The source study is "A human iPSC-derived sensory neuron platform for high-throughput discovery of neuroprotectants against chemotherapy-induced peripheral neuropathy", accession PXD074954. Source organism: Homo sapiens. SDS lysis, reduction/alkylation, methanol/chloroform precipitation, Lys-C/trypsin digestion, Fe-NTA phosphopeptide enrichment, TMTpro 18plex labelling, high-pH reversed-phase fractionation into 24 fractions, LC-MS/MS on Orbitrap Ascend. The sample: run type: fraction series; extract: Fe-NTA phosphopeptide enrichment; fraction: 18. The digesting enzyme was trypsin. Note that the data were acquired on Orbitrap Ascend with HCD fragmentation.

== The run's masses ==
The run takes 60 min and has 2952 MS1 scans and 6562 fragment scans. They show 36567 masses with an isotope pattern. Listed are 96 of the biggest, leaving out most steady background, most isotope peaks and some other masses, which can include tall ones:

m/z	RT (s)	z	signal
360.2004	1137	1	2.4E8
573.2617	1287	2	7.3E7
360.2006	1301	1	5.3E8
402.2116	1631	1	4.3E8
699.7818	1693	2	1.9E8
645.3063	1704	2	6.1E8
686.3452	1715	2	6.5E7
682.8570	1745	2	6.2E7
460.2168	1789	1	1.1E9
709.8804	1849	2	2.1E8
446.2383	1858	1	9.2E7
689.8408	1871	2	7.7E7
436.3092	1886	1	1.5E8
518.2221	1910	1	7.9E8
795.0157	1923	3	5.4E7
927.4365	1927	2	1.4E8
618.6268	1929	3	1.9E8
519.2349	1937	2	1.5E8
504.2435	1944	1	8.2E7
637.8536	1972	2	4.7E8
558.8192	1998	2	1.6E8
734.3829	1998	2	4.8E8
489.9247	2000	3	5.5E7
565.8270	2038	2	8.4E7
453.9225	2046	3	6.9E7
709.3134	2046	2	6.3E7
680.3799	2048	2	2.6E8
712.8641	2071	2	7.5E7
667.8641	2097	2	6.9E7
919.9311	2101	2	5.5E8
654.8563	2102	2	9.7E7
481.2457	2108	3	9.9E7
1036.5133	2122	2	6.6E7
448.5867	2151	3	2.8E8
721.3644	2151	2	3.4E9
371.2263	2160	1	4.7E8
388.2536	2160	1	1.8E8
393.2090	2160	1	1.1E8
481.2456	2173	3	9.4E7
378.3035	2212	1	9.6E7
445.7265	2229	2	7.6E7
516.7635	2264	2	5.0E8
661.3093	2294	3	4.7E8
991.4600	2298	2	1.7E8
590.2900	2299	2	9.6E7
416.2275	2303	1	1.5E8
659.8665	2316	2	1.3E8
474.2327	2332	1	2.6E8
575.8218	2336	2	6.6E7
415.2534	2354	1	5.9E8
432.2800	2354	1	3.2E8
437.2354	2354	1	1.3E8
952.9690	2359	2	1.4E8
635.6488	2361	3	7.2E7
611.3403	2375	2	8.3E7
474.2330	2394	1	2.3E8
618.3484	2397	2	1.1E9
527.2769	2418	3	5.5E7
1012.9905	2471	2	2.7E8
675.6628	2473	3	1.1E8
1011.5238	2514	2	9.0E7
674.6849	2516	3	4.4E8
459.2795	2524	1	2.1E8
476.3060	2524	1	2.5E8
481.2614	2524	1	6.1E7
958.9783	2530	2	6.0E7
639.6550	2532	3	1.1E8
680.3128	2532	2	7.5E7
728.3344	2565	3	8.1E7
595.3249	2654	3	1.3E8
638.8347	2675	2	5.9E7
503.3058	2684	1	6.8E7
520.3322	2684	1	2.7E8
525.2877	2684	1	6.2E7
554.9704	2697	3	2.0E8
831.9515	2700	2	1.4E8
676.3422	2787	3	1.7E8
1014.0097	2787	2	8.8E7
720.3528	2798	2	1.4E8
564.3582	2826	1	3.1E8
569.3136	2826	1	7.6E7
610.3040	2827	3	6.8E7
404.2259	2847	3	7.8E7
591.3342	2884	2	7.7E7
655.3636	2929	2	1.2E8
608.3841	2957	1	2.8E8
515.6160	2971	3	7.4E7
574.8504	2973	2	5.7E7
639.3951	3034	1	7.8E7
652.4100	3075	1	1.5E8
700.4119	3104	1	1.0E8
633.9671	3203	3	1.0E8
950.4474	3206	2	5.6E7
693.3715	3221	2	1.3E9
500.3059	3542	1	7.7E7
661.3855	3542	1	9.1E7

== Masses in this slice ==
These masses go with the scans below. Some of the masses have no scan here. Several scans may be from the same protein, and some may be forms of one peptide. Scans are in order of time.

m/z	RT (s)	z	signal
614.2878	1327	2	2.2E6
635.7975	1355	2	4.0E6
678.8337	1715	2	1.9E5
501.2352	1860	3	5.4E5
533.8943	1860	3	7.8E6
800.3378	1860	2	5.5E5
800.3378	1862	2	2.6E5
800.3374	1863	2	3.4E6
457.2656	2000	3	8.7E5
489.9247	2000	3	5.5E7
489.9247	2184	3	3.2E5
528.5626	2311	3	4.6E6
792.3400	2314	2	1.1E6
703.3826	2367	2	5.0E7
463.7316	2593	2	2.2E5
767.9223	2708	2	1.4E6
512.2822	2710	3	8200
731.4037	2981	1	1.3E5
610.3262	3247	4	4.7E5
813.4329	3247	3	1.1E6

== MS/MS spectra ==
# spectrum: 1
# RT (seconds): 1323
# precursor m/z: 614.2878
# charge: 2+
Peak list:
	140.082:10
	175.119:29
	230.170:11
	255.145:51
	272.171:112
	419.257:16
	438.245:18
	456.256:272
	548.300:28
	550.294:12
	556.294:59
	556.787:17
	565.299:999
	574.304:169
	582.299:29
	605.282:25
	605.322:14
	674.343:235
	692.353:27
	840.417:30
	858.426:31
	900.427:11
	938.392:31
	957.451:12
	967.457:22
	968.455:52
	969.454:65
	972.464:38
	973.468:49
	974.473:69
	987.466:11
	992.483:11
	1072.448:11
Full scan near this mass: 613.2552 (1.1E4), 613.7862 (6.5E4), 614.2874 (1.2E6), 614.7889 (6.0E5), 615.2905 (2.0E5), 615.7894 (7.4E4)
Explained peaks:
175.119  y1
272.171  y2
456.256  y4
419.257  b1
548.300  b2
605.322  b3
255.145  y2-NH3
438.245  y4-H2O
582.299  y6-H3PO4
674.343  b4-H3PO4
858.426  b6-H3PO4
938.392  b6-H2O
565.299  p-H3PO4++
605.282  p-H2O++
Ranking: {"[TMTpro]-NEGS[Phospho]PSPR": 0.85, "[TMTpro]-NEGSPS[Phospho]PR": 0.10}
The doubt is over which residue is modified.
Protein: Zinc finger CCCH domain-containing protein 13 (ZC3H13, Q5T200)

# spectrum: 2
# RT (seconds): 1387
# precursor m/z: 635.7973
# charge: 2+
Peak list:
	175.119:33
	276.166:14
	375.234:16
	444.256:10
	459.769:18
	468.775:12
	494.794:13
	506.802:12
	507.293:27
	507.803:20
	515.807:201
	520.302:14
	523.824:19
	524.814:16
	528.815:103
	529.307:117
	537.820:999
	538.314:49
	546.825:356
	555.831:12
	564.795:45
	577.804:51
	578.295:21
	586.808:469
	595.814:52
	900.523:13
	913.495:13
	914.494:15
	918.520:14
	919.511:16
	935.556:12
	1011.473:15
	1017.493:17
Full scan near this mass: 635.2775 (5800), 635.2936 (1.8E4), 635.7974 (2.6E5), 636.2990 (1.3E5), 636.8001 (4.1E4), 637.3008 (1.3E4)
Explained peaks: -
Ranking: unidentified

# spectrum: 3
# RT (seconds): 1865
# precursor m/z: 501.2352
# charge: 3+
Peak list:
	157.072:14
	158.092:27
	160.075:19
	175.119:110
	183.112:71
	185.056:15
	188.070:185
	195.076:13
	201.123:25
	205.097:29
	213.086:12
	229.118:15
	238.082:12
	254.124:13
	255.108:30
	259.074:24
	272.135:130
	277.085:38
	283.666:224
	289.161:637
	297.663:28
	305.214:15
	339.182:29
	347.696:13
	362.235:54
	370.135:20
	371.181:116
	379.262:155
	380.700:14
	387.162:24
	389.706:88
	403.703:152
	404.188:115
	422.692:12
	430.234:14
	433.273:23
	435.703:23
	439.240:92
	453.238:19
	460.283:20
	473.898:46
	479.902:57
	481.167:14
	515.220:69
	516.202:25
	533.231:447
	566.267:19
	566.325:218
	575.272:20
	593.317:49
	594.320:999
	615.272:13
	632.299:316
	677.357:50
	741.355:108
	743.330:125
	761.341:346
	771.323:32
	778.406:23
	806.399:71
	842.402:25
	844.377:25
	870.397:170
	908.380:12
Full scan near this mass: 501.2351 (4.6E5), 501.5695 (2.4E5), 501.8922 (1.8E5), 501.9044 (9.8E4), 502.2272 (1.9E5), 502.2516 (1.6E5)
Explained peaks:
175.119  y1
289.161  y2
404.188  y3
533.231  y4
632.299  y5
761.341  y6
908.380  y7
362.235  b1
594.320  b3
741.355  b4
870.397  b5
158.092  y1-NH3
272.135  y2-NH3
387.162  y3-NH3
515.220  y4-H2O
516.202  y4-NH3
615.272  y5-NH3
743.330  y6-H2O
844.377  y7-CH4SO
677.357  b4-CH4SO
806.399  b5-CH4SO
566.325  a3
842.402  a5
479.902  p-CH4SO+++
201.123  int(EV-CO)
229.118  int(EV)
259.074  int(M[Oxidation]E-H2O)
277.085  int(M[Oxidation]E)
305.214  intact tag
Ranking: {"[TMTpro]-GS[Dehydrated]YM[Oxidation]EVEDNR": 0.90}
Protein: Aquaporin-4 (AQP4, P55087)

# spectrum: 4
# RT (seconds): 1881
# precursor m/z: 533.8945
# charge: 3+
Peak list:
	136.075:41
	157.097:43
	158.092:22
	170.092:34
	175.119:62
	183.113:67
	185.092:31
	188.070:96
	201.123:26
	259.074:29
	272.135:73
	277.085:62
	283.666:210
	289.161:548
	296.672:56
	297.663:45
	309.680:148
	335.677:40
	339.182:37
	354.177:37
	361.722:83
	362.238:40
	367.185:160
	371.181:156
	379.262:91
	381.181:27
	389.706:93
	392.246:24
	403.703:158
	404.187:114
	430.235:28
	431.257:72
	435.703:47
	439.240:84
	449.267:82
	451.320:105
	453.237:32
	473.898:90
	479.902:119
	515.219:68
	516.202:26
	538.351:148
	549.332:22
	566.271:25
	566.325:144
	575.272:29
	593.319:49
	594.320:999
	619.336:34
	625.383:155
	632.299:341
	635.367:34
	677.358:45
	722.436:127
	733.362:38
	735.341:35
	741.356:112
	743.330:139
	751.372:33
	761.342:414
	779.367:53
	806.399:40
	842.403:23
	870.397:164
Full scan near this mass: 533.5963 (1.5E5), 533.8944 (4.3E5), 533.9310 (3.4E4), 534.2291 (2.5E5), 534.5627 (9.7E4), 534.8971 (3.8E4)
Against scan 3, the neutral mass is about 97.98 Da heavier. Shared peaks include scan 3's b1, y1, y2, y3, y5 and y6.
Explained peaks:
175.119  y1
289.161  y2
404.187  y3
632.299  y5
761.342  y6
362.238  b1
158.092  y1-NH3
272.135  y2-NH3
515.219  y4-H2O
516.202  y4-NH3
743.330  y6-H2O
431.257  b2-H3PO4
594.320  b3-H3PO4
741.356  b4-H3PO4
870.397  b5-H3PO4
259.074  int(M[Oxidation]E-H2O)
277.085  int(M[Oxidation]E)
136.075  imm. Y
Ranking: {"[TMTpro]-GS[Phospho]YM[Oxidation]EVEDNR": 0.99}
Protein: Aquaporin-4 (AQP4, P55087)

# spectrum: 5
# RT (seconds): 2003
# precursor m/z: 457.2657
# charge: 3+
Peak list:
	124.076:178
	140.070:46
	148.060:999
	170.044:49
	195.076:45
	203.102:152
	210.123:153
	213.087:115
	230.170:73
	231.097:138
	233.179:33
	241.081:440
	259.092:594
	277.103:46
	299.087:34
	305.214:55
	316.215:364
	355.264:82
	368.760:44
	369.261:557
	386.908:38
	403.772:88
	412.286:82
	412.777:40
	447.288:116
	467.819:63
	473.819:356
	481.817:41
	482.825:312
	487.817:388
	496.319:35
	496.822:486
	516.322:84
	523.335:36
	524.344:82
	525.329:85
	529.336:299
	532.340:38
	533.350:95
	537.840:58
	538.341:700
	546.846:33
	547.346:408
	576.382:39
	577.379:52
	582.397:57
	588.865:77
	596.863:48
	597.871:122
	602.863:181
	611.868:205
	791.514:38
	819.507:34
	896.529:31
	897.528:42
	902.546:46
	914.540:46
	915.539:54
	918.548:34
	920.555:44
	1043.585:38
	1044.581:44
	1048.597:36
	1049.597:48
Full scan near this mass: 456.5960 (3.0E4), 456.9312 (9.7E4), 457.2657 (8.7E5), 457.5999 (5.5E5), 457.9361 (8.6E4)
Explained peaks:
148.060  y1
277.103  y2
369.261  b1++
403.772  b2++
447.288  b3++
496.822  b4++
547.346  b5++
611.868  b6++
259.092  y2-H2O
487.817  b4-H2O++
538.341  b5-H2O++
602.863  b6-H2O++
203.102  int(TE-CO)
213.087  int(TE-H2O)
231.097  int(TE)
305.214  intact tag
Ranking: {"[TMTpro]-K[TMTpro]S[Dehydrated]SVTEE": 0.45, "[TMTpro]-K[TMTpro]SS[Dehydrated]VTEE": 0.45}
The doubt is over which residue is modified.
Protein: E3 UFM1-protein ligase 1 (UFL1, O94874)

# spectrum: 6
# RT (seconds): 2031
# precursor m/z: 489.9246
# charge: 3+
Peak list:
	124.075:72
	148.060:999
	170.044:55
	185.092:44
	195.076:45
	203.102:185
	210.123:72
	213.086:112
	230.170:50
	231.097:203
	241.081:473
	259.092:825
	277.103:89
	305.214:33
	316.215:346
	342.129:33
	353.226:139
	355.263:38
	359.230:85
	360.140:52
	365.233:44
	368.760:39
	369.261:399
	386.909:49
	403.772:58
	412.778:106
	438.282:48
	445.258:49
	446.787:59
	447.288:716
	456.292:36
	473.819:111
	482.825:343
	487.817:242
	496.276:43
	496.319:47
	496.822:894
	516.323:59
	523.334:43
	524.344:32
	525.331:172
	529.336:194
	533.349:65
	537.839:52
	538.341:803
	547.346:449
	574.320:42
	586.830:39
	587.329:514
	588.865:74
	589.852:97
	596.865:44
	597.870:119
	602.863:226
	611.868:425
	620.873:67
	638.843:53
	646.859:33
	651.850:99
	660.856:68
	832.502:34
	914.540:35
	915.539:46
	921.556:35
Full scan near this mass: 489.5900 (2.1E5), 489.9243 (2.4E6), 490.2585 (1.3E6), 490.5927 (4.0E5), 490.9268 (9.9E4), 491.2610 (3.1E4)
Explained peaks:
148.060  y1
277.103  y2
369.261  b1++
412.778  b2++
496.276  b3++
660.856  b6++
259.092  y2-H2O
360.140  y3-H2O
403.772  b2-H2O++
447.288  b3-H3PO4++
496.822  b4-H3PO4++
547.346  b5-H3PO4++
587.329  b5-H2O++
611.868  b6-H3PO4++
651.850  b6-H2O++
203.102  int(TE-CO)
213.086  int(TE-H2O)
231.097  int(TE)
305.214  intact tag
Ranking: {"[TMTpro]-K[TMTpro]SS[Phospho]VTEE": 0.70, "[TMTpro]-K[TMTpro]S[Phospho]SVTEE": 0.25}
The doubt is over which residue is modified.
Protein: E3 UFM1-protein ligase 1 (UFL1, O94874)

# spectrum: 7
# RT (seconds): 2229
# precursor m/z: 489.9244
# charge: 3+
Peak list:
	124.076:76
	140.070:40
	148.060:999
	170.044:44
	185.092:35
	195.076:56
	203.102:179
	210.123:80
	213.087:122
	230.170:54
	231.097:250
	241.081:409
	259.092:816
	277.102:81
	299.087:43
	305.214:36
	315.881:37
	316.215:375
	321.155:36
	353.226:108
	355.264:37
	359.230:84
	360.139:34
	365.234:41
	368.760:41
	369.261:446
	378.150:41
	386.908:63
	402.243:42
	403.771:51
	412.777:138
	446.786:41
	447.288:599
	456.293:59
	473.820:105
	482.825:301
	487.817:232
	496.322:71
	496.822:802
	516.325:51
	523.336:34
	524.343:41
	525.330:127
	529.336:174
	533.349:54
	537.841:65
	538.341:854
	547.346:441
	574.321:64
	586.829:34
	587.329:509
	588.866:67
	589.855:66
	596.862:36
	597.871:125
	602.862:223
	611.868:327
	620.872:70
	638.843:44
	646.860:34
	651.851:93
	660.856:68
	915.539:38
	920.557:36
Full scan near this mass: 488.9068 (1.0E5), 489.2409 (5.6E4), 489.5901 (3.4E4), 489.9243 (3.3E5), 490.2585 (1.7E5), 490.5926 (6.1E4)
Explained peaks:
148.060  y1
277.102  y2
378.150  y3
369.261  b1++
412.777  b2++
660.856  b6++
259.092  y2-H2O
360.139  y3-H2O
403.771  b2-H2O++
447.288  b3-H3PO4++
496.822  b4-H3PO4++
547.346  b5-H3PO4++
587.329  b5-H2O++
611.868  b6-H3PO4++
651.851  b6-H2O++
203.102  int(TE-CO)
213.087  int(TE-H2O)
231.097  int(TE)
305.214  intact tag
Ranking: {"[TMTpro]-K[TMTpro]SS[Phospho]VTEE": 0.80, "[TMTpro]-K[TMTpro]S[Phospho]SVTEE": 0.15}
The doubt is over which residue is modified.
Protein: E3 UFM1-protein ligase 1 (UFL1, O94874)

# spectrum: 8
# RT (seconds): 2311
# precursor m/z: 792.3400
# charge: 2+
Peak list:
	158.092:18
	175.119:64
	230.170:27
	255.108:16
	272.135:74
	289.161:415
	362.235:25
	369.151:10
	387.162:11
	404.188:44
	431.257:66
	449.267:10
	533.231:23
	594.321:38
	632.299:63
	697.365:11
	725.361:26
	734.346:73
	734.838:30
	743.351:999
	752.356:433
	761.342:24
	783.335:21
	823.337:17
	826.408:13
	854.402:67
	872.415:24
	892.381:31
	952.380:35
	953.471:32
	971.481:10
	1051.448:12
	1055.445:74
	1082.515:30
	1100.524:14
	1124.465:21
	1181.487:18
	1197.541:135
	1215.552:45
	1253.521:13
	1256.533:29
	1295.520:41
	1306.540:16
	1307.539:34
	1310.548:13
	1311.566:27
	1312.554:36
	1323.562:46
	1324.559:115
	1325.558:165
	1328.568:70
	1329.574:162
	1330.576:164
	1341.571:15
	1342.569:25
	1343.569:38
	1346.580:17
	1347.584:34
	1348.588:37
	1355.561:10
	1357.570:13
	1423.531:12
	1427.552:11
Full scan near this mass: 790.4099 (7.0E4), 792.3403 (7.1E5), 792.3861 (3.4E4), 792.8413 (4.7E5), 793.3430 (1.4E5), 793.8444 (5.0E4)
Compared with scan 4, this peptide measures about 16.00 Da lighter. Recurring here: that scan's b1, y1, y2, y3, y5 and y6.
Explained peaks:
175.119  y1
289.161  y2
404.188  y3
533.231  y4
632.299  y5
761.342  y6
892.381  y7
1055.445  y8
362.235  b1
823.337  b4
952.380  b5
1051.448  b6
1295.520  b8
158.092  y1-NH3
272.135  y2-NH3
387.162  y3-NH3
1124.465  y9-H3PO4
431.257  b2-H3PO4
594.321  b3-H3PO4
725.361  b4-H3PO4
854.402  b5-H3PO4
953.471  b6-H3PO4
1082.515  b7-H3PO4
1197.541  b8-H3PO4
743.351  p-H3PO4++
783.335  p-H2O++
Ranking: {"[TMTpro]-GS[Phospho]YMEVEDNR": 0.99}
Protein: Aquaporin-4 (AQP4, P55087)

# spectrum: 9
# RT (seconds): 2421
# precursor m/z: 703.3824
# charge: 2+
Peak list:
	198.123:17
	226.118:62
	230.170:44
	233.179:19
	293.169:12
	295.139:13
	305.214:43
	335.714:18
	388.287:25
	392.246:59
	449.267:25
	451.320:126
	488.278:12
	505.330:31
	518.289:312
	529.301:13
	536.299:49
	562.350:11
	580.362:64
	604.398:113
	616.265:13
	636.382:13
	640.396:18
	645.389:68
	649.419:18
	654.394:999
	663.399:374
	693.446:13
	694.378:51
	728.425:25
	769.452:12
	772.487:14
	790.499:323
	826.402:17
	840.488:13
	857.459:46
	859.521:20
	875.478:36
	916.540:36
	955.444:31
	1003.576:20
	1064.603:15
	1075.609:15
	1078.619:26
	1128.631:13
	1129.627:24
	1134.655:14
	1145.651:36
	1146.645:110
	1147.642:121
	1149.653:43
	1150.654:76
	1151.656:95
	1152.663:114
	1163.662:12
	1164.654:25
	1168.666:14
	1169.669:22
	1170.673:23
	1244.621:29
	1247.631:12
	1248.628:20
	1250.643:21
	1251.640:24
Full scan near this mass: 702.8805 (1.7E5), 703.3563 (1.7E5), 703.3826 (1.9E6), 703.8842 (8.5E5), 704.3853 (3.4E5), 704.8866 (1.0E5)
Explained peaks:
451.320  y1
580.362  y2
693.446  y3
790.499  y4
392.246  b1
449.267  b2
616.265  b3
826.402  b5
955.444  b6
562.350  y2-H2O
772.487  y4-H2O
859.521  y5-H3PO4
916.540  y6-H3PO4
518.289  b3-H3PO4
728.425  b5-H3PO4
654.394  p-H3PO4++
694.378  p-H2O++
305.214  intact tag
Ranking: {"[TMTpro]-SGS[Phospho]PLEK[TMTpro]": 0.99}
Protein: Eukaryotic translation initiation factor 4E transporter (EIF4ENIF1, Q9NRA8)

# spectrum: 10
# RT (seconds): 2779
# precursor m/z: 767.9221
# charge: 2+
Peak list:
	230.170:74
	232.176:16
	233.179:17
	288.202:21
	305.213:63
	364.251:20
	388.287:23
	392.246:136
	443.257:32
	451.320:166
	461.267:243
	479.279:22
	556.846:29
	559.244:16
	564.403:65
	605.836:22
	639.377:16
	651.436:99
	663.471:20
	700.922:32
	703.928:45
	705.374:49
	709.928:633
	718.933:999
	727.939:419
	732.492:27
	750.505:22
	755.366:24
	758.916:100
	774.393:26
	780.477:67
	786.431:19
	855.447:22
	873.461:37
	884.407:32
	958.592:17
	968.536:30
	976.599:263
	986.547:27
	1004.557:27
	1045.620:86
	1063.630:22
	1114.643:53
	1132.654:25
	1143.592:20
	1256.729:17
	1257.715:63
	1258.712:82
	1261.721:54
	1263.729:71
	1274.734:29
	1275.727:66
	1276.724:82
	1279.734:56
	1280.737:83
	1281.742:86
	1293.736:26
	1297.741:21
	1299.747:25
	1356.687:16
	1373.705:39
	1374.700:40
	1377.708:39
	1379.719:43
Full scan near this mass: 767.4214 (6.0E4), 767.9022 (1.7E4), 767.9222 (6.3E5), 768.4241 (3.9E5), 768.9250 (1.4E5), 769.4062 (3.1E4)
Explained peaks:
451.320  y1
564.403  y2
651.436  y3
780.477  y4
976.599  y6
1143.592  y7
392.246  b1
559.244  b2
755.366  b4
884.407  b5
958.592  y6-H2O
1045.620  y7-H3PO4
461.267  b2-H3PO4
786.431  b5-H3PO4
873.461  b6-H3PO4
986.547  b7-H3PO4
364.251  a1
718.933  p-H3PO4++
758.916  p-H2O++
305.213  intact tag
Ranking: {"[TMTpro]-SS[Phospho]PVESLK[TMTpro]": 0.99}
Protein: Eukaryotic translation initiation factor 4E transporter (EIF4ENIF1, Q9NRA8)

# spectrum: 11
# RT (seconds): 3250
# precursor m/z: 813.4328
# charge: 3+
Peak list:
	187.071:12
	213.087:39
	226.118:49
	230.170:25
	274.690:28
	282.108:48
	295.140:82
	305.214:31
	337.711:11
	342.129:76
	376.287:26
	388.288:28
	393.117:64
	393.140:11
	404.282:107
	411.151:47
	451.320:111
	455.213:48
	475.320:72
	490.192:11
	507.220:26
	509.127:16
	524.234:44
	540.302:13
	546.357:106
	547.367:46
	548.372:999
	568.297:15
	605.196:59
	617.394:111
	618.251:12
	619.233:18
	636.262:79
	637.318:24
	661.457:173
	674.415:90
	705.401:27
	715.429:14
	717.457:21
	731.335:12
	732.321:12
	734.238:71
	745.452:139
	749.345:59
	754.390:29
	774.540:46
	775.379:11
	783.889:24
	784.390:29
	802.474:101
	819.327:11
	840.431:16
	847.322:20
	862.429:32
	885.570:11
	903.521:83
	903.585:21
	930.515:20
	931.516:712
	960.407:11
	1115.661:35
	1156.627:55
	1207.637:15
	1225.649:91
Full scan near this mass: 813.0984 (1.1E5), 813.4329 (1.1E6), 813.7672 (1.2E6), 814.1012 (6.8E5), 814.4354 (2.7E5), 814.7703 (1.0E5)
Explained peaks:
451.320  y1
548.372  y2
274.690  y2++
661.457  y3
774.540  y4
903.585  y5
1115.661  y7
754.390  y10++
404.282  b1
475.320  b2
546.357  b3
617.394  b4
674.415  b5
745.452  b6
802.474  b7
931.516  b8
1156.627  b10
885.570  y5-H2O
705.401  y10-H3PO4++
1225.649  b11-H3PO4
376.287  a1
717.457  a6
903.521  a8
187.071  int(GE)
213.087  int(PD)
226.118  int(PQ)
342.129  int(PDE)
393.117  int(PQS[Phospho])
455.213  int(PDEL)
509.127  int(S[Phospho]PDE)
568.297  int(PDELL)
605.196  int(PQS[Phospho]PD)
734.238  int(PQS[Phospho]PDE)
305.214  intact tag
Ranking: {"[TMTpro]-VAAAGAGEPQS[Phospho]PDELLPK[TMTpro]": 0.99}
Protein: Mitochondrial import receptor subunit TOM22 homolog (TOMM22, Q9NS69)

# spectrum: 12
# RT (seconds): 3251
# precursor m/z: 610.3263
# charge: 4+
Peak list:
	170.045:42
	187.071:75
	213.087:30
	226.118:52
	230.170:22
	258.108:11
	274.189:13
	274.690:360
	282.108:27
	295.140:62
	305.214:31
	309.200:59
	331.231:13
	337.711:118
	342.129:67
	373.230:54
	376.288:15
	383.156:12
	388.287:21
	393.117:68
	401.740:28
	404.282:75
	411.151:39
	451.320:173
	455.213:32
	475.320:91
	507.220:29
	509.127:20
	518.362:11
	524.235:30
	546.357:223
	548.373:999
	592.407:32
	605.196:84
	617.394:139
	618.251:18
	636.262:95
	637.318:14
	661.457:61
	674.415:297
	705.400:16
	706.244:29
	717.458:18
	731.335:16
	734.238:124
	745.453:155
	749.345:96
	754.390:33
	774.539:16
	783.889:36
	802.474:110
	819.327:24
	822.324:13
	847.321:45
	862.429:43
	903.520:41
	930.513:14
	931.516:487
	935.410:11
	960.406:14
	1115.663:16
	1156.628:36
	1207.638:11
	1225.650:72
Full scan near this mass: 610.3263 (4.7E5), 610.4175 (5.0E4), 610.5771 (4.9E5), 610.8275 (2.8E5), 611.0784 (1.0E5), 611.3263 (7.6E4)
The same neutral mass as scan 11, at another charge and at about the same time. The peaks in common include scan 11's b10, y1, y2, y2++, y3, y4, y7 and y10++.
Explained peaks:
451.320  y1
548.373  y2
274.690  y2++
661.457  y3
331.231  y3++
774.539  y4
1115.663  y7
754.390  y10++
404.282  b1
475.320  b2
546.357  b3
617.394  b4
674.415  b5
745.453  b6
802.474  b7
931.516  b8
1156.628  b10
705.400  y10-H3PO4++
1225.650  b11-H3PO4
376.288  a1
518.362  a3
717.458  a6
903.520  a8
187.071  int(GE)
213.087  int(PD)
226.118  int(PQ)
258.108  int(AGE)
342.129  int(PDE)
393.117  int(PQS[Phospho])
455.213  int(PDEL)
509.127  int(S[Phospho]PDE)
605.196  int(PQS[Phospho]PD)
734.238  int(PQS[Phospho]PDE)
305.214  intact tag
Ranking: {"[TMTpro]-VAAAGAGEPQS[Phospho]PDELLPK[TMTpro]": 0.99}
Protein: Mitochondrial import receptor subunit TOM22 homolog (TOMM22, Q9NS69)

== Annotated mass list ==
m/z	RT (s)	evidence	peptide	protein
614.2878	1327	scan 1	[TMTpro]-NEGS[Phospho]PSPR (site uncertain)	ZC3H13
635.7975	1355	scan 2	not assigned	-
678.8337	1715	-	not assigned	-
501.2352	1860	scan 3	[TMTpro]-GS[Dehydrated]YM[Oxidation]EVEDNR	AQP4
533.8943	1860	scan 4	[TMTpro]-GS[Phospho]YM[Oxidation]EVEDNR	AQP4
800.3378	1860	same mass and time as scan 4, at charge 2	[TMTpro]-GS[Phospho]YM[Oxidation]EVEDNR	AQP4
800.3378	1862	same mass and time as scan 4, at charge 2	[TMTpro]-GS[Phospho]YM[Oxidation]EVEDNR	AQP4
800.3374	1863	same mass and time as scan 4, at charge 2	[TMTpro]-GS[Phospho]YM[Oxidation]EVEDNR	AQP4
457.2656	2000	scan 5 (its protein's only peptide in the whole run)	[TMTpro]-K[TMTpro]S[Dehydrated]SVTEE (site uncertain)	UFL1 (rests on one peptide)
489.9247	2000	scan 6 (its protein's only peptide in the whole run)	[TMTpro]-K[TMTpro]SS[Phospho]VTEE (site uncertain)	UFL1 (rests on one peptide)
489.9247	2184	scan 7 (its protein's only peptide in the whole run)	[TMTpro]-K[TMTpro]SS[Phospho]VTEE (site uncertain)	UFL1 (rests on one peptide)
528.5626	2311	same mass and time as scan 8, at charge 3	[TMTpro]-GS[Phospho]YMEVEDNR	AQP4
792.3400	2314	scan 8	[TMTpro]-GS[Phospho]YMEVEDNR	AQP4
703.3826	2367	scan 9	[TMTpro]-SGS[Phospho]PLEK[TMTpro]	EIF4ENIF1
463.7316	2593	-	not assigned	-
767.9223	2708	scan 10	[TMTpro]-SS[Phospho]PVESLK[TMTpro]	EIF4ENIF1
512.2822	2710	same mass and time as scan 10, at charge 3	[TMTpro]-SS[Phospho]PVESLK[TMTpro]	EIF4ENIF1
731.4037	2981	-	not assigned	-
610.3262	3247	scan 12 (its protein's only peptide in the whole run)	[TMTpro]-VAAAGAGEPQS[Phospho]PDELLPK[TMTpro]	TOMM22 (rests on one peptide)
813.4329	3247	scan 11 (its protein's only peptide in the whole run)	[TMTpro]-VAAAGAGEPQS[Phospho]PDELLPK[TMTpro]	TOMM22 (rests on one peptide)

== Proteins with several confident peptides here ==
- Scans 9 and 10: 2 peptides of Eukaryotic translation initiation factor 4E transporter (EIF4ENIF1, Q9NRA8). These scans cover residues 77-84 and 136-142 of its 985 residues.